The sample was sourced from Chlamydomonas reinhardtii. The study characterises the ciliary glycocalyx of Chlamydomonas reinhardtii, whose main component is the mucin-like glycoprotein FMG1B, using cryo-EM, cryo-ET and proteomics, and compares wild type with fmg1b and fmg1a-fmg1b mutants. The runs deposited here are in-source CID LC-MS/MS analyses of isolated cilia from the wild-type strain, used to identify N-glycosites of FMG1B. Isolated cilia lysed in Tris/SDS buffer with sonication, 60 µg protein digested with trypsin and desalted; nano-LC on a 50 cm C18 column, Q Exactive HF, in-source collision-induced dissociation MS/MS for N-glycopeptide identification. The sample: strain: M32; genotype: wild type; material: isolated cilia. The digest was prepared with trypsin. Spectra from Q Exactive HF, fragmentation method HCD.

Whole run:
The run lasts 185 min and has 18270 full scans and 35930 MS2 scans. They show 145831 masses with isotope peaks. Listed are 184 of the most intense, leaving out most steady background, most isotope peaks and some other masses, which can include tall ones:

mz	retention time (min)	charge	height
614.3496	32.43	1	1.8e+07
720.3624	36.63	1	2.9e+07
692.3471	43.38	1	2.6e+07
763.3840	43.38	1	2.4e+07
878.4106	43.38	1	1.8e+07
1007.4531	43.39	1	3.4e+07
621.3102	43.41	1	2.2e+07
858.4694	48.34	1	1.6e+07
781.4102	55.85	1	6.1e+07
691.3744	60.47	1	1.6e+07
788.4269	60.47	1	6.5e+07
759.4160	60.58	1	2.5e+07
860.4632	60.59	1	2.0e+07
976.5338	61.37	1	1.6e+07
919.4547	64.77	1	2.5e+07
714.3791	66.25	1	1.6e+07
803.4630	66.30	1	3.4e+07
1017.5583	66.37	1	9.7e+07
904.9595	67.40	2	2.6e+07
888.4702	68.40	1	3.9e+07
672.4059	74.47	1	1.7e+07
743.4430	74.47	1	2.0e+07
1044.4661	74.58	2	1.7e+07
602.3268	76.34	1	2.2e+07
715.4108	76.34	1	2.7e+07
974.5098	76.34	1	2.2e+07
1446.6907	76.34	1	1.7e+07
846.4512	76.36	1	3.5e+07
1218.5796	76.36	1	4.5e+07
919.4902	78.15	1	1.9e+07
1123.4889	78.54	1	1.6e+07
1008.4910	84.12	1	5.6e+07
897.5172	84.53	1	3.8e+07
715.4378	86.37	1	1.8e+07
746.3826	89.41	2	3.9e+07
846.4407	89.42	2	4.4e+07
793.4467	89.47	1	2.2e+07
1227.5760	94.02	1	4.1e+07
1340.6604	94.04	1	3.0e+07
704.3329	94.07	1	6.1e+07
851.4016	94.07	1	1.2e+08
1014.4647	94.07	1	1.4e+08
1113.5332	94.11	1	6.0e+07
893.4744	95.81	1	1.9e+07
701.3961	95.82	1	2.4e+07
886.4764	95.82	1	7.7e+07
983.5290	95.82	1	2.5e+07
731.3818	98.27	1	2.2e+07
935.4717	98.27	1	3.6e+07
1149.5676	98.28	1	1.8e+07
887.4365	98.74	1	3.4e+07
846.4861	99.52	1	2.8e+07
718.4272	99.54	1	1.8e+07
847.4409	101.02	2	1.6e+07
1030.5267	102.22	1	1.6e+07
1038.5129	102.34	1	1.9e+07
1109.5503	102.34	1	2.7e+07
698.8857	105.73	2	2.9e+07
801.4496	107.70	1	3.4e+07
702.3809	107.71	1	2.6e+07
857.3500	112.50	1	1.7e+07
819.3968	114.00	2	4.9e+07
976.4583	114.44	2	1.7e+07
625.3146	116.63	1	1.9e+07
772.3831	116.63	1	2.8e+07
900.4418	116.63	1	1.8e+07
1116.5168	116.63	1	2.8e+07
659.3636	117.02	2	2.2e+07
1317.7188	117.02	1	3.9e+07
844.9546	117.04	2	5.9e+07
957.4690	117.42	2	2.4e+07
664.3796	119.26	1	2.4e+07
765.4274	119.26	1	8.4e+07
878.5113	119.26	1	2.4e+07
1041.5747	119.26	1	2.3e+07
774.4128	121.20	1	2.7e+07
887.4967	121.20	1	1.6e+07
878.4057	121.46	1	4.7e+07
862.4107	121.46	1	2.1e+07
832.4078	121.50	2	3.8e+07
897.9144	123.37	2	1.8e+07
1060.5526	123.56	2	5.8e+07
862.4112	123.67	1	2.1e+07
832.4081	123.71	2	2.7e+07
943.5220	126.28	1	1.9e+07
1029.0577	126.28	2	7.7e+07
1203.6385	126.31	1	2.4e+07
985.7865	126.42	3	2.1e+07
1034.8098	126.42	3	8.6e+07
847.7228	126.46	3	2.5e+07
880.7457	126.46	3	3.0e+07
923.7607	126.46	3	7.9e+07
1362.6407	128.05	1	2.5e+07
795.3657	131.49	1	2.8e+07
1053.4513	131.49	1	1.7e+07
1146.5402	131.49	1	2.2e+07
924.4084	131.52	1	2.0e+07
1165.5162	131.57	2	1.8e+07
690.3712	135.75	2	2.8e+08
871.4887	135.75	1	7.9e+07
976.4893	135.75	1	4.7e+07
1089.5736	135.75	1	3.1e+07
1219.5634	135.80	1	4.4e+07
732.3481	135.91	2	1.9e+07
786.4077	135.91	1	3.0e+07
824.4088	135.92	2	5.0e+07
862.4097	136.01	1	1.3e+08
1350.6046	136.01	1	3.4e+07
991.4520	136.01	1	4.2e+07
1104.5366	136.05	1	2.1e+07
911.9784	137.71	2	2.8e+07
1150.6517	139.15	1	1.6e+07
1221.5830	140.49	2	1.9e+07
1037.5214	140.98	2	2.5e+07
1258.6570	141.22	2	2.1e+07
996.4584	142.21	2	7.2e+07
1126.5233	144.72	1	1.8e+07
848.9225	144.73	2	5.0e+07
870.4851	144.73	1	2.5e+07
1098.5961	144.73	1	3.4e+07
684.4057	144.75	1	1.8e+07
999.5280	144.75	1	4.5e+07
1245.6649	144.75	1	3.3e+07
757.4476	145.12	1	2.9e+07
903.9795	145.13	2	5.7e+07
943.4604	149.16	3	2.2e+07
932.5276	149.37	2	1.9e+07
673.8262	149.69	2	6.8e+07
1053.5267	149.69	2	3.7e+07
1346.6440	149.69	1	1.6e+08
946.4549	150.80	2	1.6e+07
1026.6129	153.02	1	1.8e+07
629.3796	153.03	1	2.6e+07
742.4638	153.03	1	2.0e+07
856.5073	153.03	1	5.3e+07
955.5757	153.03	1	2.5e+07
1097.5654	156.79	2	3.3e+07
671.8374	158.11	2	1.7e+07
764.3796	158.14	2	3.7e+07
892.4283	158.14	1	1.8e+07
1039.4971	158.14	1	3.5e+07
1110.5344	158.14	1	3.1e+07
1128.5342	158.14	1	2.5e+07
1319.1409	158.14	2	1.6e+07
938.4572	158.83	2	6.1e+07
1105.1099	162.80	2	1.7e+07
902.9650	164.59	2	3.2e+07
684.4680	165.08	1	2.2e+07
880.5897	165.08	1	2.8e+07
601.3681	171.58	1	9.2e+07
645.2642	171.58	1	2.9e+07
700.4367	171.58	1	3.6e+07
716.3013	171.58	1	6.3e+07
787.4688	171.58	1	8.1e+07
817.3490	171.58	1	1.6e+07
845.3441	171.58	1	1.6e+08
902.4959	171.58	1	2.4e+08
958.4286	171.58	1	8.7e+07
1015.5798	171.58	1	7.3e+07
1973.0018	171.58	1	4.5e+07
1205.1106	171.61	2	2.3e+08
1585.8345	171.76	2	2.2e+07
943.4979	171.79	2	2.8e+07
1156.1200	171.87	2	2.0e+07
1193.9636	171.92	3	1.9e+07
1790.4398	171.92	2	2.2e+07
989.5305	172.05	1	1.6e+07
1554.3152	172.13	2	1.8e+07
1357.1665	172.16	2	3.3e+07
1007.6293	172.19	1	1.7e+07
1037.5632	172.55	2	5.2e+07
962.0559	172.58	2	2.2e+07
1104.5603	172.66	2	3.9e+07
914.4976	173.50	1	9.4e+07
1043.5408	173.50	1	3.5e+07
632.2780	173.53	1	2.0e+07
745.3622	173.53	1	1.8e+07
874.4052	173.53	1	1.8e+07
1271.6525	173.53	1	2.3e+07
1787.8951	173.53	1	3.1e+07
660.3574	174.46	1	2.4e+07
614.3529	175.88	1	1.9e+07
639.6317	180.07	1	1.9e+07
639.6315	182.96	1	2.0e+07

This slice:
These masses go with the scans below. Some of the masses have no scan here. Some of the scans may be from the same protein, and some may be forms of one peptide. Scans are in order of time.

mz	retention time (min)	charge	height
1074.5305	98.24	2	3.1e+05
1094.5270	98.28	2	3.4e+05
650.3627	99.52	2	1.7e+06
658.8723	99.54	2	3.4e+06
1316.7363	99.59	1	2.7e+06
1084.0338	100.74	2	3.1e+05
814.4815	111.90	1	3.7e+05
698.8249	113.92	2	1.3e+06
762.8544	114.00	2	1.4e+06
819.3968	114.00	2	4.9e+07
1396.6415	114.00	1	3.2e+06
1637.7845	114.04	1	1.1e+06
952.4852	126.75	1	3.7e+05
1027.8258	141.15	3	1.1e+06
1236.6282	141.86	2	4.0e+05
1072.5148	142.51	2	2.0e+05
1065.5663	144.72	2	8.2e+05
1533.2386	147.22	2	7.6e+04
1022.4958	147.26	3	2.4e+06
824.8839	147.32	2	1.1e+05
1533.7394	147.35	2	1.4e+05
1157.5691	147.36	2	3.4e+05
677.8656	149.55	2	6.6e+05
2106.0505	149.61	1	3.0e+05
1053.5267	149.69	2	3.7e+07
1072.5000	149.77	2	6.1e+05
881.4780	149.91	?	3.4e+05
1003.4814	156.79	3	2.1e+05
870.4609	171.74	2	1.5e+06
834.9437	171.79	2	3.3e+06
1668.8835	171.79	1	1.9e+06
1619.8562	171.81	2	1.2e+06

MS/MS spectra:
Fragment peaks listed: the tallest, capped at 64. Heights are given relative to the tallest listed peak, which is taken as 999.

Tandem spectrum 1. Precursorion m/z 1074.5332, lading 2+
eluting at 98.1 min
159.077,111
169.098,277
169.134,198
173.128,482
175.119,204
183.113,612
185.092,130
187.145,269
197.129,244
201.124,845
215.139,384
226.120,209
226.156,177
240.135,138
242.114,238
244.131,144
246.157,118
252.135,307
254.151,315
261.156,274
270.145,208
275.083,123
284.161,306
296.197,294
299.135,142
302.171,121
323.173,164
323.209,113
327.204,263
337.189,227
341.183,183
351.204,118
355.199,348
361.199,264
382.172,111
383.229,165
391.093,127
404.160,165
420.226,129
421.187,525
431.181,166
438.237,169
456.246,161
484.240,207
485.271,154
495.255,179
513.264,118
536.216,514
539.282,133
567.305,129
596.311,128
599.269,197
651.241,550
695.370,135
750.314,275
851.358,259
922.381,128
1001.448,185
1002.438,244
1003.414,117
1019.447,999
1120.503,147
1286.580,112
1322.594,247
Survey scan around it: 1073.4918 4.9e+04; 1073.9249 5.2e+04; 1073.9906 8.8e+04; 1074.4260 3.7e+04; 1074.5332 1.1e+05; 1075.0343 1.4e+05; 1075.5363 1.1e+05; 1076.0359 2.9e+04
Suggested sequence: VTLSAT[-18.0106]GTITTTPATVDDC[+57.0215]NK
ID confidence: 30%
Other possibilities: VTLS[-18.0106]ATGTITTTPATVDDC[+57.0215]NK (confidence 25%); VTLSATGT[-18.0106]ITTTPATVDDC[+57.0215]NK (confidence 25%); anything else (confidence 20%)
Too few site-determining ions to place the modification firmly.
Assignments (top candidate):
261.156 → y2
421.187 → y3
536.216 → y4
651.241 → y5
750.314 → y6
851.358 → y7
1019.447 → y9
1120.503 → y10
1322.594 → y12
201.124 → b2
244.131 → y2-NH3
404.160 → y3-NH3
183.113 → b2-H2O
296.197 → b3-H2O
383.229 → b4-H2O
695.370 → b8-H2O
173.128 → a2
159.077 → int(SA)
169.098 → int(PA)
187.145 → int(TL-CO)
197.129 → int(TL-H2O)
215.139 → int(TL)
242.114 → int(SAT[-18.0106])
252.135 → int(TPA-H2O)
270.145 → int(TPA)
275.083 → int(C[+57.0215]N)
284.161 → int(TLS-H2O)
299.135 → int(SAT[-18.0106]G)
302.171 → int(TLS)
355.199 → int(LSAT[-18.0106])
391.093 → int(DDC[+57.0215])
431.181 → int(TVDD)
484.240 → int(PATVD)
599.269 → int(PATVDD)

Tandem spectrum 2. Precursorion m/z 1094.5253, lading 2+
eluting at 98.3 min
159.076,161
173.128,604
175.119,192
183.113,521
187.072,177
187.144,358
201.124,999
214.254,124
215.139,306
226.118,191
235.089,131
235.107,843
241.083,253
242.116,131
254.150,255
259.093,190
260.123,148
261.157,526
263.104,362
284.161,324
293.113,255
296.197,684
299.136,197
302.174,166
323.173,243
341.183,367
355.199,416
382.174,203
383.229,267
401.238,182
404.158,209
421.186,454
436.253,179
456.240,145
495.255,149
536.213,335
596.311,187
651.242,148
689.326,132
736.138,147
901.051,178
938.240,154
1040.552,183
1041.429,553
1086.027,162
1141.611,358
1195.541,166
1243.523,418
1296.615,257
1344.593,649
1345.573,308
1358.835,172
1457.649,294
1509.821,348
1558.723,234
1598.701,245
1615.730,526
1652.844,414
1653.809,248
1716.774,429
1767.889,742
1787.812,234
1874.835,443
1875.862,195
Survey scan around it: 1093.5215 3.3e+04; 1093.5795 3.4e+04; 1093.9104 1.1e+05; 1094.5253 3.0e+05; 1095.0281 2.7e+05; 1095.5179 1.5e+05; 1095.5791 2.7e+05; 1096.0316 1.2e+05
Suggested sequence: VTLSATGTITTTPATVDDC[+57.0215]NK plus a sodium ion in place of a proton (+21.982 Da), site not determined
ID confidence: 90%
Assignments:
261.157 → y2
421.186 → y3
536.213 → y4
1041.429 → y9
1243.523 → y11
1344.593 → y12
1457.649 → y13
1558.723 → y14
1615.730 → y15
1716.774 → y16
1787.812 → y17
1874.835 → y18
201.124 → b2
401.238 → b4
1652.844 → b17
1767.889 → b18
404.158 → y3-NH3
1598.701 → y15-NH3
183.113 → b2-H2O
296.197 → b3-H2O
383.229 → b4-H2O
173.128 → a2
1086.027 → precursor-NH3 2+
159.076 → int(SA)
187.144 → int(TL-CO)
215.139 → int(TL)
242.116 → int(SAT-H2O)
260.123 → int(SAT)

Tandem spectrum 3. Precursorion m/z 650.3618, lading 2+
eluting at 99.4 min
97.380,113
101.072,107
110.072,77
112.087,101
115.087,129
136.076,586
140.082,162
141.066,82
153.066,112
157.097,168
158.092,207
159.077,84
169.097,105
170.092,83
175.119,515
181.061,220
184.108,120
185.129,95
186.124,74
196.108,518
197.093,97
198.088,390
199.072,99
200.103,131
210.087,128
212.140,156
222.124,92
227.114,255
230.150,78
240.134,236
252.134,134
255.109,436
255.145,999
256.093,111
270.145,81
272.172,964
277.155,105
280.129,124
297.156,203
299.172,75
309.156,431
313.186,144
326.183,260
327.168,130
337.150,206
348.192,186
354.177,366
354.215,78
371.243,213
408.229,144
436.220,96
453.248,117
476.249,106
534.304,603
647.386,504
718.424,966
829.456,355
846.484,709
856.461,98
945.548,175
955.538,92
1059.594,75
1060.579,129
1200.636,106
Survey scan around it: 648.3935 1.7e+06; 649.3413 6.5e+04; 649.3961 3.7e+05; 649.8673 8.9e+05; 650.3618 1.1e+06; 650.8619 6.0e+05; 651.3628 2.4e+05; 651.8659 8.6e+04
Suggested sequence: VGTN[-17.0265]VQALYVPR
ID confidence: 75%
Other possibilities: anything else (confidence 25%)
Assignments:
175.119 → y1
272.172 → y2
371.243 → y3
534.304 → y4
647.386 → y5
718.424 → y6
846.484 → y7
945.548 → y8
1200.636 → y11
157.097 → b2
158.092 → y1-NH3
255.145 → y2-NH3
354.215 → y3-NH3
829.456 → y7-NH3
240.134 → b3-H2O
337.150 → b4-H2O
436.220 → b5-H2O
230.150 → a3
141.066 → int(GT-H2O)
159.077 → int(GT)
169.097 → int(N[-17.0265]V-CO)
181.061 → int(TN[-17.0265]-H2O)
185.129 → int(AL)
197.093 → int(N[-17.0265]V)
199.072 → int(TN[-17.0265])
200.103 → int(QA)
256.093 → int(GTN[-17.0265])
277.155 → int(LY)
299.172 → int(VQA)
313.186 → int(QAL)
348.192 → int(ALY)
476.249 → int(QALY)
101.072 → immonium Q
112.087 → immonium R-NH3
136.076 → immonium Y

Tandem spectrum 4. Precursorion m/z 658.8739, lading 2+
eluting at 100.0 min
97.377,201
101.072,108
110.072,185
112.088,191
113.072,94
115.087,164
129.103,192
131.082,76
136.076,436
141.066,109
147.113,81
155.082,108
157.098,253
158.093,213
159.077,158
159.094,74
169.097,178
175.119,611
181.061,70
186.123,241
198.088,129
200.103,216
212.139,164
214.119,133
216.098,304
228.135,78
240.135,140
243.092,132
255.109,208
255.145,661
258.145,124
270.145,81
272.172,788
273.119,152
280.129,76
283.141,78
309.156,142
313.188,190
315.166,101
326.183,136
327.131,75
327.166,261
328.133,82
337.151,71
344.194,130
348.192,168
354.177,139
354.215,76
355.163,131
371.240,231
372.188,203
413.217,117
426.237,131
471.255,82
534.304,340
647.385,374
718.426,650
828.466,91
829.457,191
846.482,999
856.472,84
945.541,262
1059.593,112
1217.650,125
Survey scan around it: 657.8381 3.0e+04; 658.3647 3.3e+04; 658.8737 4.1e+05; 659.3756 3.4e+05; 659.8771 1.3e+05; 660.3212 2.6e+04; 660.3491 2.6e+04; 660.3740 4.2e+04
Suggested sequence: VGTNVQALYVPR
ID confidence: 99%
Assignments:
175.119 → y1
272.172 → y2
371.240 → y3
534.304 → y4
647.385 → y5
718.426 → y6
846.482 → y7
1059.593 → y9
157.098 → b2
258.145 → b3
372.188 → b4
471.255 → b5
158.093 → y1-NH3
255.145 → y2-NH3
354.215 → y3-NH3
829.457 → y7-NH3
240.135 → b3-H2O
354.177 → b4-H2O
355.163 → b4-NH3
129.103 → a2
344.194 → a4
131.082 → int(GT-CO)
141.066 → int(GT-H2O)
159.077 → int(GT)
186.123 → int(NV-CO)
198.088 → int(TN-H2O)
200.103 → int(QA)
214.119 → int(NV)
216.098 → int(TN)
228.135 → int(VQ)
255.109 → int(GTN-H2O)
273.119 → int(GTN)
313.188 → int(QAL)
315.166 → int(TNV)
348.192 → int(ALY)
413.217 → int(NVQA)
101.072 → immonium Q
112.088 → immonium R-NH3
136.076 → immonium Y

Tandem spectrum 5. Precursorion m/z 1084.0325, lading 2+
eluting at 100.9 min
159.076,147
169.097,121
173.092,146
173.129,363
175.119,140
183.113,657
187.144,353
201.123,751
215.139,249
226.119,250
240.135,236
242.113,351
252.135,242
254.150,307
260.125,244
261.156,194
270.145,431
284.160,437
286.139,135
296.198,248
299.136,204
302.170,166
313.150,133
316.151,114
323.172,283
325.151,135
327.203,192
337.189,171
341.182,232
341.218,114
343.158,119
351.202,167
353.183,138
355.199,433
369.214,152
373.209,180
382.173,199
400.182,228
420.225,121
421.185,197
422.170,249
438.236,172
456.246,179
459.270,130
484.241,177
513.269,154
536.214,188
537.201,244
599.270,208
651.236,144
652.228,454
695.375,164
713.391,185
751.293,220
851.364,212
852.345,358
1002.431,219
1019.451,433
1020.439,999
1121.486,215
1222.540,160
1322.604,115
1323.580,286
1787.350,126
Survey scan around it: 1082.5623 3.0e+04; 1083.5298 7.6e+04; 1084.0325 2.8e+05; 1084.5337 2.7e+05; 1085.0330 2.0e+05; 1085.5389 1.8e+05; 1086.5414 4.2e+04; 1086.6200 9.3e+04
Against scan 2, this peptide measures about 20.99 Da lighter. Recurring here: that scan's b2. Moved by the same mass: that scan's y9 to 1020.439, y11 to 1222.540, y12 to 1323.580.
Suggested sequence: VTLSATGTITTTPATVDDC[+57.0215]N[+0.9840]K
ID confidence: 80%
Other possibilities: anything else (confidence 20%)
Assignments:
422.170 → y3
537.201 → y4
652.228 → y5
751.293 → y6
852.345 → y7
1020.439 → y9
1121.486 → y10
1222.540 → y11
1323.580 → y12
201.123 → b2
1002.431 → y9-H2O
183.113 → b2-H2O
296.198 → b3-H2O
713.391 → b8-H2O
173.129 → a2
242.113 → int(SAT-H2O)
252.135 → int(TPA-H2O)
260.125 → int(SAT)
270.145 → int(TPA)
284.160 → int(TLS-H2O)
302.170 → int(TLS)
316.151 → int(TVD)
369.214 → int(PATV)
373.209 → int(TLSA)
484.241 → int(PATVD)
599.270 → int(PATVDD)

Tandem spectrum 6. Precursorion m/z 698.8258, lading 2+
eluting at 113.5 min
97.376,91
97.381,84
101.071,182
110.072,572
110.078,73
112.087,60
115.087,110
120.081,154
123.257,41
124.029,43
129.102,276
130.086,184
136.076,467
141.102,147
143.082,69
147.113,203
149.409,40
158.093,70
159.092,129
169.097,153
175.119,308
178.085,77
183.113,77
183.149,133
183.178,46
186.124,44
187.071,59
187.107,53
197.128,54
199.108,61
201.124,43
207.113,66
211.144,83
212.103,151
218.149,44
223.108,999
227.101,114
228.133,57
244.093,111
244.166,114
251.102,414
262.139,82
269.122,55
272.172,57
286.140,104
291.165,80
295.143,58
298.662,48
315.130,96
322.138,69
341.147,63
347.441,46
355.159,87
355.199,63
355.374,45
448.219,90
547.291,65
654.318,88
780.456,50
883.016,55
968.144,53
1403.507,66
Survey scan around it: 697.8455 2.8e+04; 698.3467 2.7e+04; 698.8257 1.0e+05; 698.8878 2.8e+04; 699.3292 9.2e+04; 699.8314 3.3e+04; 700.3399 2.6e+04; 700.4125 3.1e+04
Suggested sequence: SYAAGDAVDVWDK
ID confidence: 99%
Assignments:
147.113 → y1
262.139 → y2
448.219 → y3
547.291 → y4
251.102 → b2
322.138 → b3
129.102 → y1-H2O
130.086 → y1-NH3
223.108 → a2
244.093 → int(AGD)
286.140 → int(DAV)
315.130 → int(AAGD)
136.076 → immonium Y
159.092 → immonium W

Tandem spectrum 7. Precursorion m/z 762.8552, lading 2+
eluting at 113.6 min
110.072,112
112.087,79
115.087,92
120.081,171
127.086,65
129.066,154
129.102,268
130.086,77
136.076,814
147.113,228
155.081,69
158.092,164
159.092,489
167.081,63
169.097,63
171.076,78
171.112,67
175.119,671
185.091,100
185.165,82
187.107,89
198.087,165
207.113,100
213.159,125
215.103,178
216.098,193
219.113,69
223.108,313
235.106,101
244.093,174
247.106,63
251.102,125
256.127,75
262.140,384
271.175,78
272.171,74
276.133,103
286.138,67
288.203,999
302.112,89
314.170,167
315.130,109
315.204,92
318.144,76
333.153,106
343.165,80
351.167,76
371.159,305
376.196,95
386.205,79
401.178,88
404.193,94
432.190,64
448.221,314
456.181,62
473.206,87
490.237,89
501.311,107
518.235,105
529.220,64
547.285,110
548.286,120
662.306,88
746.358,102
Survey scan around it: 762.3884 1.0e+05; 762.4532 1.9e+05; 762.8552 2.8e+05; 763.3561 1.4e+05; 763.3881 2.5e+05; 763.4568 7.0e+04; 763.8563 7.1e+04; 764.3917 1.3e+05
Relative to scan 6, this peptide measures about 128.06 Da heavier. Shared peaks include scan 6's y1, y2, y3 and y4.
Suggested sequence: GASYAAGDAVDVWDK
ID confidence: 99%
Assignments:
147.113 → y1
262.140 → y2
448.221 → y3
547.285 → y4
662.306 → y5
129.066 → b2
216.098 → b3
129.102 → y1-H2O
130.086 → y1-NH3
198.087 → b3-H2O
432.190 → b5-H2O
244.093 → int(AGD)
286.138 → int(DAV)
314.170 → int(VDV)
315.130 → int(AAGD)
136.076 → immonium Y
159.092 → immonium W

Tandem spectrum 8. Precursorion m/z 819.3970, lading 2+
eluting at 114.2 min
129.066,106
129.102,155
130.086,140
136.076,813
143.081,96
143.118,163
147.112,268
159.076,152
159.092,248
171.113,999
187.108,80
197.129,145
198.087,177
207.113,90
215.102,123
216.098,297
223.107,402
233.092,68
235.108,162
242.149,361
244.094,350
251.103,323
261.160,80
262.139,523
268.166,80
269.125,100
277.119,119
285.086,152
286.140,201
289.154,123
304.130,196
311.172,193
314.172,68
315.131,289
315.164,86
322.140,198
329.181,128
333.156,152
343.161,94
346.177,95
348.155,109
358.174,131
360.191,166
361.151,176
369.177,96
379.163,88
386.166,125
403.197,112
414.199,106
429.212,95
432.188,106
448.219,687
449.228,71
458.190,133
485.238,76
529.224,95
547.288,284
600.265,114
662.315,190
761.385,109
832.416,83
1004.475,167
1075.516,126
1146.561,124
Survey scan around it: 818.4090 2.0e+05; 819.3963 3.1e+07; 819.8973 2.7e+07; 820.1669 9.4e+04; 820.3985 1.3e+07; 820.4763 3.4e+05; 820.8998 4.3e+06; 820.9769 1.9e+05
Relative to scan 7, this peptide measures about 113.08 Da heavier. The two peak together, so the shorter may have broken off the longer in the ion source. Recurring here: scan 7's y1, y2, y3, y4 and y5. Shifted by that mass: scan 7's b2 to 242.149 (b3 here), b3 to 329.181 (b4 here).
Suggested sequence: LGASYAAGDAVDVWDK
ID confidence: 99%
Assignments:
147.112 → y1
262.139 → y2
448.219 → y3
547.288 → y4
662.315 → y5
761.385 → y6
832.416 → y7
1004.475 → y9
1075.516 → y10
171.113 → b2
242.149 → b3
329.181 → b4
129.102 → y1-H2O
130.086 → y1-NH3
311.172 → b4-H2O
143.118 → a2
129.066 → int(GA)
143.081 → int(AA)
159.076 → int(AS)
187.108 → int(VD-CO)
198.087 → int(GAS-H2O)
207.113 → int(YA-CO)
215.102 → int(VD)
216.098 → int(GAS)
223.107 → int(SY-CO)
233.092 → int(SY-H2O)
235.108 → int(YA)
244.094 → int(AGD)
251.103 → int(SY)
286.140 → int(DAV)
304.130 → int(ASY-H2O)
314.172 → int(VDV)
315.131 → int(AAGD)
322.140 → int(ASY)
343.161 → int(GDAV)
379.163 → int(GASY)
136.076 → immonium Y
159.092 → immonium W

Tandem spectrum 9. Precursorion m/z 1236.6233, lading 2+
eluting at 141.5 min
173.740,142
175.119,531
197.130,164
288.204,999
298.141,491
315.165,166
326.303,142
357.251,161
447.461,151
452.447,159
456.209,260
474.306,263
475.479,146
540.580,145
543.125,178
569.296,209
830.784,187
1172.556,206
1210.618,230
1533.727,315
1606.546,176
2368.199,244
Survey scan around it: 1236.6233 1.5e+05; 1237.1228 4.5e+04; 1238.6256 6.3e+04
Suggested sequence: ASPAEILAADGATPTKDNC[+57.0215]DSVIR
ID confidence: 90%
Assignments:
175.119 → y1
288.204 → y2
474.306 → y4
1533.727 → y14
456.209 → b5
569.296 → b6
298.141 → int(PAE)

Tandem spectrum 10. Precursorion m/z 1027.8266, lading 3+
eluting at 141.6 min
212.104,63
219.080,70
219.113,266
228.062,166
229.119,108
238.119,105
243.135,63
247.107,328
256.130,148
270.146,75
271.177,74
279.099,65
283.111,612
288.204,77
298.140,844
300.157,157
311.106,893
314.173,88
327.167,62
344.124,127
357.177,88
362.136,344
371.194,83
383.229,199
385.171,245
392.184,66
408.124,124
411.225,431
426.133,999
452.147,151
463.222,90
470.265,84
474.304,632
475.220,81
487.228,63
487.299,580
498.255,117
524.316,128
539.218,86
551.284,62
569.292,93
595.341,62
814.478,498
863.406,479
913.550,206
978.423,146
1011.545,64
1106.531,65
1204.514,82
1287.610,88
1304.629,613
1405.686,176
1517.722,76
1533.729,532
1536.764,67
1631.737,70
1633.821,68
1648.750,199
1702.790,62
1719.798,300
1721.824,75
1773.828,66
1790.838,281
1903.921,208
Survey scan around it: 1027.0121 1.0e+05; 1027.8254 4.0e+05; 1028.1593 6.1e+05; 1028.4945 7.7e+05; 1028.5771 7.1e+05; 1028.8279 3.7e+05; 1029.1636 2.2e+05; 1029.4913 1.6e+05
Against scan 9, the neutral mass is about 609.23 Da heavier. The peaks in common include scan 9's y2, y4 and y14.
Suggested sequence: M[+15.9949]YDLAASPAEILAADGATPTKDNC[+57.0215]DSVIR
ID confidence: 99%
Assignments:
288.204 → y2
474.304 → y4
863.406 → y7
978.423 → y8
1106.531 → y9
1304.629 → y11
1405.686 → y12
1533.729 → y14
1648.750 → y15
1719.798 → y16
1790.838 → y17
1903.921 → y18
311.106 → b2
426.133 → b3
539.218 → b4
271.177 → y2-NH3
1287.610 → y11-NH3
1631.737 → y15-NH3
247.107 → b2-CH4SO
362.136 → b3-CH4SO
408.124 → b3-H2O
475.220 → b4-CH4SO
283.111 → a2
229.119 → int(DL)
238.119 → int(ASP-H2O)
243.135 → int(EI)
256.130 → int(ASP)
270.146 → int(ATP)
279.099 → int(YD)
298.140 → int(PAE)
300.157 → int(DLA)
314.173 → int(AEI)
327.167 → int(AASP)
371.194 → int(DLAA)
385.171 → int(SPAE)
392.184 → int(YDL)
411.225 → int(PAEI)
463.222 → int(YDLA)
595.341 → int(PAEILA)

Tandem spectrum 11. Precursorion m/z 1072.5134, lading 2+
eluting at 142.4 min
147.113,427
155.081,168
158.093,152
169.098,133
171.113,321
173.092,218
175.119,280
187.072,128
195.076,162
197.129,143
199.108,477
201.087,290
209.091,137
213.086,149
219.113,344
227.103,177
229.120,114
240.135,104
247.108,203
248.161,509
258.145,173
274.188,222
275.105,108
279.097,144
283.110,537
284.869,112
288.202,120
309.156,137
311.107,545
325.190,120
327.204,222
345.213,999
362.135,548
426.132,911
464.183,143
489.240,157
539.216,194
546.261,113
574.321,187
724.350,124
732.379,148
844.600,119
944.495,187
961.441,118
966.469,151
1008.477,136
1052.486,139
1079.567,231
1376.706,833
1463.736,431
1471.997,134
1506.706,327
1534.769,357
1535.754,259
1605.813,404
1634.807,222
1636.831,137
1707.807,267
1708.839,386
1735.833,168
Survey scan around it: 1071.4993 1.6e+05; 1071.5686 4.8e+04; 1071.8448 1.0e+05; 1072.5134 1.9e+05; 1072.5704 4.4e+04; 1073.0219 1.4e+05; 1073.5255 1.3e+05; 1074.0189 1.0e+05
Relative to scan 10, this peptide measures about 937.45 Da lighter. The peaks in common include that scan's b2, b3 and b4.
Suggested sequence: M[+15.9949]YDLAASPAEILAADGATPTK, carrying a sodium ion in place of a proton (+21.982 Da) at an undetermined site
ID confidence: 90%
Assignments:
147.113 → y1
248.161 → y2
345.213 → y3
574.321 → y6
1079.567 → y11
1376.706 → y14
1463.736 → y15
732.379 → y15 2+
1534.769 → y16
1605.813 → y17
311.107 → b2
426.132 → b3
539.216 → b4
327.204 → y3-H2O
247.108 → b2-CH4SO
362.135 → b3-CH4SO
1506.706 → b15-CH4SO
283.110 → a2
155.081 → int(AT-H2O)
169.098 → int(PA)
171.113 → int(TP-CO)
173.092 → int(AT)
199.108 → int(TP)
201.087 → int(AE)
229.120 → int(DL)
279.097 → int(YD)

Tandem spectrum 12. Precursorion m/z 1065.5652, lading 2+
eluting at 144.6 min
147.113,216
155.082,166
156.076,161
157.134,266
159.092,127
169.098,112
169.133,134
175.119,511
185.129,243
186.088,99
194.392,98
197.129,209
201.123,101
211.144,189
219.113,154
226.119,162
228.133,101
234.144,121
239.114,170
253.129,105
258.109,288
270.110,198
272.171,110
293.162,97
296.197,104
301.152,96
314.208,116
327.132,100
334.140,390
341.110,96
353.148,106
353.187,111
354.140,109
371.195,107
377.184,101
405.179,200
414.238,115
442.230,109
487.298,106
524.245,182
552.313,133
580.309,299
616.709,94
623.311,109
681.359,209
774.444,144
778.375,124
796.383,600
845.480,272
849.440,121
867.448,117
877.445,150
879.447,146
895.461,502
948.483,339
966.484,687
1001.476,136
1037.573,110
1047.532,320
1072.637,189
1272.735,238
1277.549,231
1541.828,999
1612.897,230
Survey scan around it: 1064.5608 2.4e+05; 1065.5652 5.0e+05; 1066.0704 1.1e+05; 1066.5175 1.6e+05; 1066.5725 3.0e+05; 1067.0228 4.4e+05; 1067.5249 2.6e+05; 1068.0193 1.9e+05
Suggested sequence: LAADFAPGDTVNIASGQTLLR
ID confidence: 90%
Assignments:
175.119 → y1
774.444 → y7
845.480 → y8
1272.735 → y12
1541.828 → y15
1612.897 → y16
185.129 → b2
371.195 → b4
353.187 → b4-H2O
157.134 → a2
226.119 → int(APG)
258.109 → int(AAD)
270.110 → int(PGD)
334.140 → int(ADF)
405.179 → int(AADF)

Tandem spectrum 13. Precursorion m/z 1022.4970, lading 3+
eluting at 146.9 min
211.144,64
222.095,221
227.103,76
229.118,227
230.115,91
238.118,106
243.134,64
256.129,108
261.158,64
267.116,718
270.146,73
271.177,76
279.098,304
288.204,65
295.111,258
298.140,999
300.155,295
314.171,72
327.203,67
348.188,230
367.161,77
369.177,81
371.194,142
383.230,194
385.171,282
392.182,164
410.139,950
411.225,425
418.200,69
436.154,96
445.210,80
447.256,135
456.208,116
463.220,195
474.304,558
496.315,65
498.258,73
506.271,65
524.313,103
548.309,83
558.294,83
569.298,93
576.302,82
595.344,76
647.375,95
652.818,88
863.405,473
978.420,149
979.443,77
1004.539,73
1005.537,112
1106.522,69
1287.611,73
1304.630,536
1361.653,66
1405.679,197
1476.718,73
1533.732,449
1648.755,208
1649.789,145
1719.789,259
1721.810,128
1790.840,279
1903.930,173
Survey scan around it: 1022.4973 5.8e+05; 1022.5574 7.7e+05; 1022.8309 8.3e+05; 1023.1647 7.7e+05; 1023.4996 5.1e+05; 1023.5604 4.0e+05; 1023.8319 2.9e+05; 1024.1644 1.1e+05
Relative to scan 10, this peptide measures about 15.99 Da lighter. The peaks in common include that scan's y9, y11, y12, y14, y15, y16, y17 and y18. Shifted by that mass: that scan's b2 to 295.111, b3 to 410.139.
Suggested sequence: MYDLAASPAEILAADGATPTKDNC[+57.0215]DSVIR
ID confidence: 99%
Assignments:
288.204 → y2
474.304 → y4
863.405 → y7
978.420 → y8
1106.522 → y9
1304.630 → y11
652.818 → y11 2+
1405.679 → y12
1476.718 → y13
1533.732 → y14
1648.755 → y15
1719.789 → y16
1790.840 → y17
1903.930 → y18
295.111 → b2
410.139 → b3
271.177 → y2-NH3
1287.611 → y11-NH3
267.116 → a2
229.118 → int(DL)
230.115 → int(AAS)
238.118 → int(ASP-H2O)
243.134 → int(EI)
256.129 → int(ASP)
270.146 → int(ATP)
279.098 → int(YD)
298.140 → int(PAE)
300.155 → int(DLA)
314.171 → int(AEI)
327.203 → int(PTK)
371.194 → int(DLAA)
385.171 → int(SPAE)
392.182 → int(YDL)
411.225 → int(PAEI)
463.220 → int(YDLA)
595.344 → int(PAEILA)

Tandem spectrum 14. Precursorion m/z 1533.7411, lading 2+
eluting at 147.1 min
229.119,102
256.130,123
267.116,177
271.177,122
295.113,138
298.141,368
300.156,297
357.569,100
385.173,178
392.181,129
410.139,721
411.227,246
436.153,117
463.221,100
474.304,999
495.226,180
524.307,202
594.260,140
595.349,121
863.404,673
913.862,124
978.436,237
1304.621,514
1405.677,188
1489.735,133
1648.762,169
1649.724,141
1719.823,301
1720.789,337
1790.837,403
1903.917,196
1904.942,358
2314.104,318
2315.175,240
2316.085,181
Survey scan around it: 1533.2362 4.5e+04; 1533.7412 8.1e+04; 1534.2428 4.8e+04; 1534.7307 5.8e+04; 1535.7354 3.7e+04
Suggested sequence: MYDLAASPAEILAADGATPTKDNC[+57.0215]DSVIR via the M+1 peak
ID confidence: 90%
Assignments:
474.304 → y4
863.404 → y7
978.436 → y8
1304.621 → y11
1405.677 → y12
1648.762 → y15
1790.837 → y17
1903.917 → y18
295.113 → b2
410.139 → b3
594.260 → b5
271.177 → y2-NH3
267.116 → a2
229.119 → int(DL)
256.130 → int(ASP)
298.141 → int(PAE)
300.156 → int(DLA)
385.173 → int(SPAE)
392.181 → int(YDL)
411.227 → int(PAEI)
463.221 → int(YDLA)
524.307 → int(PAEIL)
595.349 → int(PAEILA)

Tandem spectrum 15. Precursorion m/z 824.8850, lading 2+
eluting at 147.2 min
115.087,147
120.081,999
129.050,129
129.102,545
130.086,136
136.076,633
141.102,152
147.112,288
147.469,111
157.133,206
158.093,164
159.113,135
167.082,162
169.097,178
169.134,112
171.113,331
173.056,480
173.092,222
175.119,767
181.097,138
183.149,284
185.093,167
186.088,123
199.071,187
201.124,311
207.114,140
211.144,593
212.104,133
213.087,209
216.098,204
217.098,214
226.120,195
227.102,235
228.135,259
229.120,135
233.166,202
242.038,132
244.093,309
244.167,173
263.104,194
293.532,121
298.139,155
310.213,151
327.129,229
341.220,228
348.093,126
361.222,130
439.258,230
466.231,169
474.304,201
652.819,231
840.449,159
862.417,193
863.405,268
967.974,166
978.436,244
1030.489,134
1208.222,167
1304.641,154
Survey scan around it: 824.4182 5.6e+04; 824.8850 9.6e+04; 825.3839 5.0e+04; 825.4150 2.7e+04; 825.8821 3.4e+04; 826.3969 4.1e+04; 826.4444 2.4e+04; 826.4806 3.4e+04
Relative to scan 13, this peptide measures about 1416.71 Da lighter. The peaks in common include that scan's y4, y7, y8 and y11 2+.
Suggested sequence: DGATPTKDNC[+57.0215]DSVIR
ID confidence: 99%
Assignments:
175.119 → y1
474.304 → y4
863.405 → y7
978.436 → y8
652.819 → y11 2+
173.056 → b2
244.093 → b3
158.093 → y1-NH3
327.129 → b4-H2O
216.098 → a3

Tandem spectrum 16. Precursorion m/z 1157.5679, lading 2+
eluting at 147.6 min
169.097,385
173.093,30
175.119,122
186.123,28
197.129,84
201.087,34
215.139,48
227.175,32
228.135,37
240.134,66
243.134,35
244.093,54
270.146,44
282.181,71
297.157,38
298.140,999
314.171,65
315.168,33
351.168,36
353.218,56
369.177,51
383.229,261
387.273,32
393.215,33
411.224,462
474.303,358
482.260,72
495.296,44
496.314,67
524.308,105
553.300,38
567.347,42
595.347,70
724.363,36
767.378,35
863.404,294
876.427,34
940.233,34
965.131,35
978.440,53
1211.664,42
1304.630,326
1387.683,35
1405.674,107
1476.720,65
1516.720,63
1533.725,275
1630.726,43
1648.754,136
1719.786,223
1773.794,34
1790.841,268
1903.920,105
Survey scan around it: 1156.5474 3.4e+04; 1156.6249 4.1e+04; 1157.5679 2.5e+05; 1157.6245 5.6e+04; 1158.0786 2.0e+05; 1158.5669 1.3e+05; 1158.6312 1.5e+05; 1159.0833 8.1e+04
Compared with scan 9, the neutral mass is about 158.11 Da lighter. Shared peaks include that scan's y1, y4 and y14.
Suggested sequence: PAEILAADGATPTKDNC[+57.0215]DSVIR
ID confidence: 99%
Assignments:
175.119 → y1
387.273 → y3
474.303 → y4
863.404 → y7
978.440 → y8
1304.630 → y11
1405.674 → y12
1476.720 → y13
1533.725 → y14
767.378 → y14 2+
1648.754 → y15
1719.786 → y16
1790.841 → y17
1903.920 → y18
169.097 → b2
298.140 → b3
411.224 → b4
524.308 → b5
595.347 → b6
1387.683 → y12-H2O
1516.720 → y14-NH3
1630.726 → y15-H2O
1773.794 → y17-NH3
393.215 → b4-H2O
270.146 → a3
383.229 → a4
496.314 → a5
567.347 → a6
173.093 → int(AT)
201.087 → int(AE)
215.139 → int(EI-CO)
227.175 → int(IL)
243.134 → int(EI)
244.093 → int(ADG)
314.171 → int(AEI)

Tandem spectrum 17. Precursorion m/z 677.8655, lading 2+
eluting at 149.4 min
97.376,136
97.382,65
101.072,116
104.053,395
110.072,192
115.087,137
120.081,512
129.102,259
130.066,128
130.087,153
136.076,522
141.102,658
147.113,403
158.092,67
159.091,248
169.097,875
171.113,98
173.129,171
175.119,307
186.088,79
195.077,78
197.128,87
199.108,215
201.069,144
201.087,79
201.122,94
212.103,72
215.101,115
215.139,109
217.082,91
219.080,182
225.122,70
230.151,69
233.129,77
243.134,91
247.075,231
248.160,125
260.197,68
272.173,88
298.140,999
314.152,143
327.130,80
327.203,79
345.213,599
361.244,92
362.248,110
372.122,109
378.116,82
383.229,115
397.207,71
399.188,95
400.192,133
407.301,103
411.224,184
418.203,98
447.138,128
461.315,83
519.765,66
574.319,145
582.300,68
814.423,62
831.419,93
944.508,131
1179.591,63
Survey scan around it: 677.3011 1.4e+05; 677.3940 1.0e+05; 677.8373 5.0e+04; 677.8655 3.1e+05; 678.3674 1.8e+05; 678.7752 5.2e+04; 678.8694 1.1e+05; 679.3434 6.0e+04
Compared with scan 16, this peptide measures about 959.40 Da lighter. The peaks in common include that scan's b2, b3 and b4. Shifted by that mass: that scan's y14 to 574.319 (y6 here), y17 to 831.419 (y9 here), y18 to 944.508 (y10 here).
Suggested sequence: PAEILAADGATPTK
ID confidence: 99%
Assignments:
147.113 → y1
248.160 → y2
345.213 → y3
574.319 → y6
831.419 → y9
944.508 → y10
169.097 → b2
298.140 → b3
411.224 → b4
129.102 → y1-H2O
130.087 → y1-NH3
230.151 → y2-H2O
327.203 → y3-H2O
141.102 → a2
383.229 → a4

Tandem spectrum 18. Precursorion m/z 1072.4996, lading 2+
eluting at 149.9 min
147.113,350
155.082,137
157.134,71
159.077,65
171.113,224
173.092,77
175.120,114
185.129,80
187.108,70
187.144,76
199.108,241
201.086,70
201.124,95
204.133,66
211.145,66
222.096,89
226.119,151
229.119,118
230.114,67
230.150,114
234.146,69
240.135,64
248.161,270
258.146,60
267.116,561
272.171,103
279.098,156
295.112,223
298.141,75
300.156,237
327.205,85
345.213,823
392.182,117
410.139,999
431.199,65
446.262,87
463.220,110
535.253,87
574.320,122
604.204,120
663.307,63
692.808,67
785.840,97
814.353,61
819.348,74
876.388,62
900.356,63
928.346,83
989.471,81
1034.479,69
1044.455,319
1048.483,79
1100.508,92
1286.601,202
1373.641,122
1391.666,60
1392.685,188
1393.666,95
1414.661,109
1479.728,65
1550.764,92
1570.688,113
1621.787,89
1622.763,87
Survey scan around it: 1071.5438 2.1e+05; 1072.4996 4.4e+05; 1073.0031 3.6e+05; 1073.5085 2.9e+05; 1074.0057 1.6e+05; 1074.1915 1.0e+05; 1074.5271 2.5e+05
Compared with scan 17, the neutral mass is about 789.27 Da heavier. The peaks in common include that scan's y1, y2, y3 and y6.
Suggested sequence: MYDLAASPAEILAADGATPTK with a calcium ion in place of two protons (+37.947 Da); the site is not settled
ID confidence: 90%
Assignments:
147.113 → y1
248.161 → y2
345.213 → y3
446.262 → y4
574.320 → y6
1392.685 → y14
1621.787 → y17
295.112 → b2
410.139 → b3
1570.688 → b15
230.150 → y2-H2O
327.205 → y3-H2O
267.116 → a2
155.082 → int(AT-H2O)
157.134 → int(LA-CO)
159.077 → int(AS)
171.113 → int(TP-CO)
173.092 → int(AT)
185.129 → int(LA)
199.108 → int(TP)
201.124 → int(DL-CO)
229.119 → int(DL)
230.114 → int(AAS)
279.098 → int(YD)
300.156 → int(DLA)
392.182 → int(YDL)
463.220 → int(YDLA)

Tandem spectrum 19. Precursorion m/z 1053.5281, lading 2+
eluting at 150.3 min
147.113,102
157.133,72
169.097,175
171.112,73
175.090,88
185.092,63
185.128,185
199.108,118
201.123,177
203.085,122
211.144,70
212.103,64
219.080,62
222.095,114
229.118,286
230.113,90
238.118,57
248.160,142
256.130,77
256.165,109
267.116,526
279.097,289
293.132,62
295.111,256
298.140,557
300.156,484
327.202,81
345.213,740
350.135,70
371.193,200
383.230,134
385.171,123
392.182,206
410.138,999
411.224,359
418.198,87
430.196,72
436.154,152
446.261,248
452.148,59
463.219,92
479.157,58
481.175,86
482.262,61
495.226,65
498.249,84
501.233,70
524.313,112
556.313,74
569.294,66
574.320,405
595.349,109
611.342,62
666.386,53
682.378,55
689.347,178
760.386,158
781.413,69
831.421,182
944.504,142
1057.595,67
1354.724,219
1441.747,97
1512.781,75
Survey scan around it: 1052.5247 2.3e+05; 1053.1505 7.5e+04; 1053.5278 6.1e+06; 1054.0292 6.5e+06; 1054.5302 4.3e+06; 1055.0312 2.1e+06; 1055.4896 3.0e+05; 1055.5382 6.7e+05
Against scan 18, this peptide measures about 37.94 Da lighter. Recurring here: scan 18's b2, b3, y1, y2, y3, y4 and y6. Moved by the same mass: that scan's y14 to 1354.724.
Suggested sequence: MYDLAASPAEILAADGATPTK
ID confidence: 99%
Assignments:
147.113 → y1
248.160 → y2
345.213 → y3
446.261 → y4
574.320 → y6
689.347 → y7
760.386 → y8
831.421 → y9
944.504 → y10
1057.595 → y11
1354.724 → y14
1441.747 → y15
1512.781 → y16
295.111 → b2
410.138 → b3
327.202 → y3-H2O
556.313 → y6-H2O
267.116 → a2
157.133 → int(LA-CO)
169.097 → int(PA)
171.112 → int(TP-CO)
185.092 → int(SP)
185.128 → int(LA)
199.108 → int(TP)
201.123 → int(DL-CO)
212.103 → int(AAS-H2O)
229.118 → int(DL)
230.113 → int(AAS)
238.118 → int(ASP-H2O)
256.130 → int(ASP)
256.165 → int(LAA)
279.097 → int(YD)
298.140 → int(PAE)
300.156 → int(DLA)
371.193 → int(DLAA)
385.171 → int(SPAE)
392.182 → int(YDL)
411.224 → int(PAEI)
463.219 → int(YDLA)
595.349 → int(PAEILA)

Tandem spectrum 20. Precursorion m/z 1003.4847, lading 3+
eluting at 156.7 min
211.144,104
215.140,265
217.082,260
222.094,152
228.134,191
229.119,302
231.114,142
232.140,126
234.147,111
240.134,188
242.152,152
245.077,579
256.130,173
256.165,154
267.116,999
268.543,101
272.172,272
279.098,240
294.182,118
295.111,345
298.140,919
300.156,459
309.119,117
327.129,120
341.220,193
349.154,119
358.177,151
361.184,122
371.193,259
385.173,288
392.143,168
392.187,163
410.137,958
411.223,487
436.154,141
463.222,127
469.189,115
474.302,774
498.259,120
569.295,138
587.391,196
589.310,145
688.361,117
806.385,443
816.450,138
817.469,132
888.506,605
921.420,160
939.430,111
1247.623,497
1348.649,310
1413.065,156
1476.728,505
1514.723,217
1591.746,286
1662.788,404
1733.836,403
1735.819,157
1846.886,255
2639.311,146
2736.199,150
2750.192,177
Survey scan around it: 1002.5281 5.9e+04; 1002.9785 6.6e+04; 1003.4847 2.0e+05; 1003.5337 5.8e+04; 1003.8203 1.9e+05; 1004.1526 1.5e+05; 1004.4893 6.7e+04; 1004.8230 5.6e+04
Compared with scan 13, this peptide measures about 57.04 Da lighter. Shared peaks include that scan's b2, b3 and y4. Shifted by that mass: that scan's y7 to 806.385, y12 to 1348.649, y14 to 1476.728, y15 to 1591.746, y16 to 1662.788.
Suggested sequence: MYDLAASPAEILAADGATPTKDNCDSVIR
ID confidence: 90%
Assignments:
474.302 → y4
806.385 → y7
921.420 → y8
1247.623 → y11
1348.649 → y12
1476.728 → y14
1591.746 → y15
1662.788 → y16
1733.836 → y17
1846.886 → y18
295.111 → b2
410.137 → b3
1514.723 → b15-H2O
267.116 → a2
256.130 → int(ASP)
256.165 → int(LAA)
298.140 → int(PAE)
300.156 → int(DLA)
371.193 → int(DLAA)
385.173 → int(SPAE)
411.223 → int(PAEI)
463.222 → int(YDLA)

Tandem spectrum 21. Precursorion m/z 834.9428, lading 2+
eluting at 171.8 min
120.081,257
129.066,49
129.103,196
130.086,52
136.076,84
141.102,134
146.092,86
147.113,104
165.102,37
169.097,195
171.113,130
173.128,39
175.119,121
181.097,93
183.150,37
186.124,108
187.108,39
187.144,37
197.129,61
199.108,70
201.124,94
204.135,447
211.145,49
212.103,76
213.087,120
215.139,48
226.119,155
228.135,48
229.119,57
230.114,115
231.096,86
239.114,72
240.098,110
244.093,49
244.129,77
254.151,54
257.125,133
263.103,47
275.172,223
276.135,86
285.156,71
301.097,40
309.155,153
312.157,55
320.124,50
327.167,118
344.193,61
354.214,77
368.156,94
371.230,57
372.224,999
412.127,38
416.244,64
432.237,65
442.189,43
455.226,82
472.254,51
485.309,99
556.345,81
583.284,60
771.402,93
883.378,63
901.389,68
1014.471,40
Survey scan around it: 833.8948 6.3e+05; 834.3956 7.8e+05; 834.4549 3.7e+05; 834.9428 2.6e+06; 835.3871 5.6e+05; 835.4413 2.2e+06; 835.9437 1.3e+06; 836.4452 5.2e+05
Suggested sequence: PTQQQC[+57.0215]ASLVALPAGK
ID confidence: 99%
Assignments:
147.113 → y1
204.135 → y2
275.172 → y3
372.224 → y4
485.309 → y5
556.345 → y6
199.108 → b2
327.167 → b3
455.226 → b4
583.284 → b5
901.389 → b8
1014.471 → b9
129.103 → y1-H2O
130.086 → y1-NH3
186.124 → y2-H2O
187.108 → y2-NH3
354.214 → y4-H2O
181.097 → b2-H2O
309.155 → b3-H2O
883.378 → b8-H2O
171.113 → a2
129.066 → int(AG)
141.102 → int(PA-CO)
169.097 → int(PA)
173.128 → int(SL-CO)
183.150 → int(LP-CO)
201.124 → int(SL)
211.145 → int(LP)
212.103 → int(TQ-H2O)
226.119 → int(PAG)
230.114 → int(TQ)
257.125 → int(QQ)
371.230 → int(ASLV)

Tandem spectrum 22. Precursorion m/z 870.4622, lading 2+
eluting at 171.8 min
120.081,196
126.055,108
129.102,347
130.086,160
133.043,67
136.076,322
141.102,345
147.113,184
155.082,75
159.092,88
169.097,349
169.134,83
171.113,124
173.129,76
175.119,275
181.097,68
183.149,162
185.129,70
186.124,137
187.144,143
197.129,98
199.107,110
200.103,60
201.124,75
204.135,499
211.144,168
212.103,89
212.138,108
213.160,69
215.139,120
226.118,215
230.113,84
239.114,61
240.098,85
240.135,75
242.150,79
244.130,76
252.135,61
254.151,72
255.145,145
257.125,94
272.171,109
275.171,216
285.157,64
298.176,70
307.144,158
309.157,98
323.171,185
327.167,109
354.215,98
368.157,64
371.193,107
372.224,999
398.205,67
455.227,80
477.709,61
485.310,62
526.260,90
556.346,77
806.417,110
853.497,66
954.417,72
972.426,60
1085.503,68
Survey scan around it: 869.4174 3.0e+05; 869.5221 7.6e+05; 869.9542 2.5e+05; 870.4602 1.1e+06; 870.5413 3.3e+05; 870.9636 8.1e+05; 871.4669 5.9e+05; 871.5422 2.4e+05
Against scan 21, the neutral mass is about 71.04 Da heavier. Shared peaks include that scan's y1, y2, y3, y4, y5 and y6. Moved by the same mass: that scan's b3 to 398.205 (b4 here), b4 to 526.260 (b5 here), b8 to 972.426 (b9 here), b9 to 1085.503 (b10 here).
Suggested sequence: APTQQQC[+57.0215]ASLVALPAGK
ID confidence: 99%
Assignments:
147.113 → y1
204.135 → y2
275.171 → y3
372.224 → y4
485.310 → y5
556.346 → y6
169.097 → b2
398.205 → b4
526.260 → b5
972.426 → b9
1085.503 → b10
129.102 → y1-H2O
130.086 → y1-NH3
186.124 → y2-H2O
354.215 → y4-H2O
252.135 → b3-H2O
954.417 → b9-H2O
141.102 → a2
242.150 → a3
226.118 → int(PAG)
309.157 → int(PTQ-H2O)
327.167 → int(PTQ)
455.227 → int(PTQQ)
133.043 → immonium C(cam)

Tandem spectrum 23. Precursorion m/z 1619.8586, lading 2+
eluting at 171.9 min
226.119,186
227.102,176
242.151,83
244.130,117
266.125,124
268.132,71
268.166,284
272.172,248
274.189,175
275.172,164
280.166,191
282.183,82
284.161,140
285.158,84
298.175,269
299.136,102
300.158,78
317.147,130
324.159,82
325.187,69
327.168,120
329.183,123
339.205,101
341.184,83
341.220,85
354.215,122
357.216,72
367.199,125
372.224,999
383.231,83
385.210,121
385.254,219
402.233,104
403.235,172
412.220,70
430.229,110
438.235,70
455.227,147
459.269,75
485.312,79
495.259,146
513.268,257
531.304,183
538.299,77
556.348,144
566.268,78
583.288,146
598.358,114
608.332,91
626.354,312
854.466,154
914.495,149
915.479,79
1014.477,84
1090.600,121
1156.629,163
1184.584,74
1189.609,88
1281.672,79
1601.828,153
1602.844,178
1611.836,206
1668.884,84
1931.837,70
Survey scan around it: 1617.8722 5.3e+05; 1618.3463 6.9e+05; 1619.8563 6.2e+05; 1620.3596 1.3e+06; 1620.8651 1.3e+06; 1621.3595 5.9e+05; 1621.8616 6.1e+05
Relative to scan 22, this peptide measures about 1498.79 Da heavier. Recurring here: that scan's y3, y4, y5 and y6.
Suggested sequence: PVTSQLIDSTGTVISAPTQQQC[+57.0215]ASLVALPAGK
ID confidence: 90%
Assignments:
275.172 → y3
372.224 → y4
485.312 → y5
556.348 → y6
1668.884 → y16
298.175 → b3
385.210 → b4
513.268 → b5
626.354 → b6
854.466 → b8
354.215 → y4-H2O
280.166 → b3-H2O
367.199 → b4-H2O
495.259 → b5-H2O
1281.672 → b13-H2O
357.216 → a4
598.358 → a6
226.119 → int(PAG)
282.183 → int(ALP)
299.136 → int(TSQ-H2O)
317.147 → int(TSQ)
327.168 → int(PTQ)
329.183 → int(SQL)
339.205 → int(LPAG)
430.229 → int(TSQL)
455.227 → int(PTQQ)
583.288 → int(PTQQQ)

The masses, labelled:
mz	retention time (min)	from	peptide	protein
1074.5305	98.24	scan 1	VTLSAT[-18.0106]GTITTTPATVDDC[+57.0215]NK (site uncertain)	Uncharacterized protein (A0A2K3DCH9)
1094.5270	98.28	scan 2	VTLSATGTITTTPATVDDC[+57.0215]NK with a sodium ion in place of a proton (+21.982 Da); the site is not settled	Uncharacterized protein (A0A2K3DCH9)
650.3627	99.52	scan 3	VGTN[-17.0265]VQALYVPR (uncertain)	Uncharacterized protein (A0A2K3DCH9), if the peptide is right
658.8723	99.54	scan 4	VGTNVQALYVPR	Uncharacterized protein (A0A2K3DCH9)
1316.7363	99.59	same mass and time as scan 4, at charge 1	VGTNVQALYVPR	Uncharacterized protein (A0A2K3DCH9)
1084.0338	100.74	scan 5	VTLSATGTITTTPATVDDC[+57.0215]N[+0.9840]K (uncertain)	Uncharacterized protein (A0A2K3DCH9), if the peptide is right
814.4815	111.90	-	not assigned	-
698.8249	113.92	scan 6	SYAAGDAVDVWDK	Uncharacterized protein (A0A2K3DCH9)
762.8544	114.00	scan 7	GASYAAGDAVDVWDK	Uncharacterized protein (A0A2K3DCH9)
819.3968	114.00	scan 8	LGASYAAGDAVDVWDK	Uncharacterized protein (A0A2K3DCH9)
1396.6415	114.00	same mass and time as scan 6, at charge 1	SYAAGDAVDVWDK	Uncharacterized protein (A0A2K3DCH9)
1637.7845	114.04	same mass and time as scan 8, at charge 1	LGASYAAGDAVDVWDK	Uncharacterized protein (A0A2K3DCH9)
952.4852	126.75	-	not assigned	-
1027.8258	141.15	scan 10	M[+15.9949]YDLAASPAEILAADGATPTKDNC[+57.0215]DSVIR	Uncharacterized protein (A0A2K3DCH9)
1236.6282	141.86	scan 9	ASPAEILAADGATPTKDNC[+57.0215]DSVIR	Uncharacterized protein (A0A2K3DCH9)
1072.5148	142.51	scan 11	M[+15.9949]YDLAASPAEILAADGATPTK + a sodium ion in place of a proton (+21.982 Da) (site open)	Uncharacterized protein (A0A2K3DCH9)
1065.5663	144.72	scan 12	LAADFAPGDTVNIASGQTLLR	Uncharacterized protein (A0A2K3DCH9)
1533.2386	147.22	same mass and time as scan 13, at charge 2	MYDLAASPAEILAADGATPTKDNC[+57.0215]DSVIR	Uncharacterized protein (A0A2K3DCH9)
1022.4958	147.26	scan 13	MYDLAASPAEILAADGATPTKDNC[+57.0215]DSVIR	Uncharacterized protein (A0A2K3DCH9)
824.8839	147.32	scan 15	DGATPTKDNC[+57.0215]DSVIR	Uncharacterized protein (A0A2K3DCH9)
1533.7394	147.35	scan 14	MYDLAASPAEILAADGATPTKDNC[+57.0215]DSVIR via the M+1 peak	Uncharacterized protein (A0A2K3DCH9)
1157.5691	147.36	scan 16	PAEILAADGATPTKDNC[+57.0215]DSVIR	Uncharacterized protein (A0A2K3DCH9)
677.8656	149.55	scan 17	PAEILAADGATPTK	Uncharacterized protein (A0A2K3DCH9)
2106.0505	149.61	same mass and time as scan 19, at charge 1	MYDLAASPAEILAADGATPTK	Uncharacterized protein (A0A2K3DCH9)
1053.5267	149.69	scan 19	MYDLAASPAEILAADGATPTK	Uncharacterized protein (A0A2K3DCH9)
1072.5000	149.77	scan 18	MYDLAASPAEILAADGATPTK, carrying a calcium ion in place of two protons (+37.947 Da) at an undetermined site	Uncharacterized protein (A0A2K3DCH9)
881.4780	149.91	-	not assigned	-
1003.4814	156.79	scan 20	MYDLAASPAEILAADGATPTKDNCDSVIR	Uncharacterized protein (A0A2K3DCH9)
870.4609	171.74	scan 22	APTQQQC[+57.0215]ASLVALPAGK	Uncharacterized protein (A0A2K3DCH9)
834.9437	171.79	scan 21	PTQQQC[+57.0215]ASLVALPAGK	Uncharacterized protein (A0A2K3DCH9)
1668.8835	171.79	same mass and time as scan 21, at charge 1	PTQQQC[+57.0215]ASLVALPAGK	Uncharacterized protein (A0A2K3DCH9)
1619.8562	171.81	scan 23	PVTSQLIDSTGTVISAPTQQQC[+57.0215]ASLVALPAGK	Uncharacterized protein (A0A2K3DCH9)

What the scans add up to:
- Scans 1, 2, 4, 6, 7, 8, 9, 10, 11, 12, 13, 14, 15, 16, 17, 18, 19, 20, 21, 22 and 23: 15 peptides of Uncharacterized protein (CHLRE_09g392867v5, A0A2K3DCH9). These scans cover residues 2680-2695, 2711-2722, 2748-2779, 2797-2817, 2869-2897 and 3005-3025 of its 4389 residues. Scans 3 and 5 may belong here too.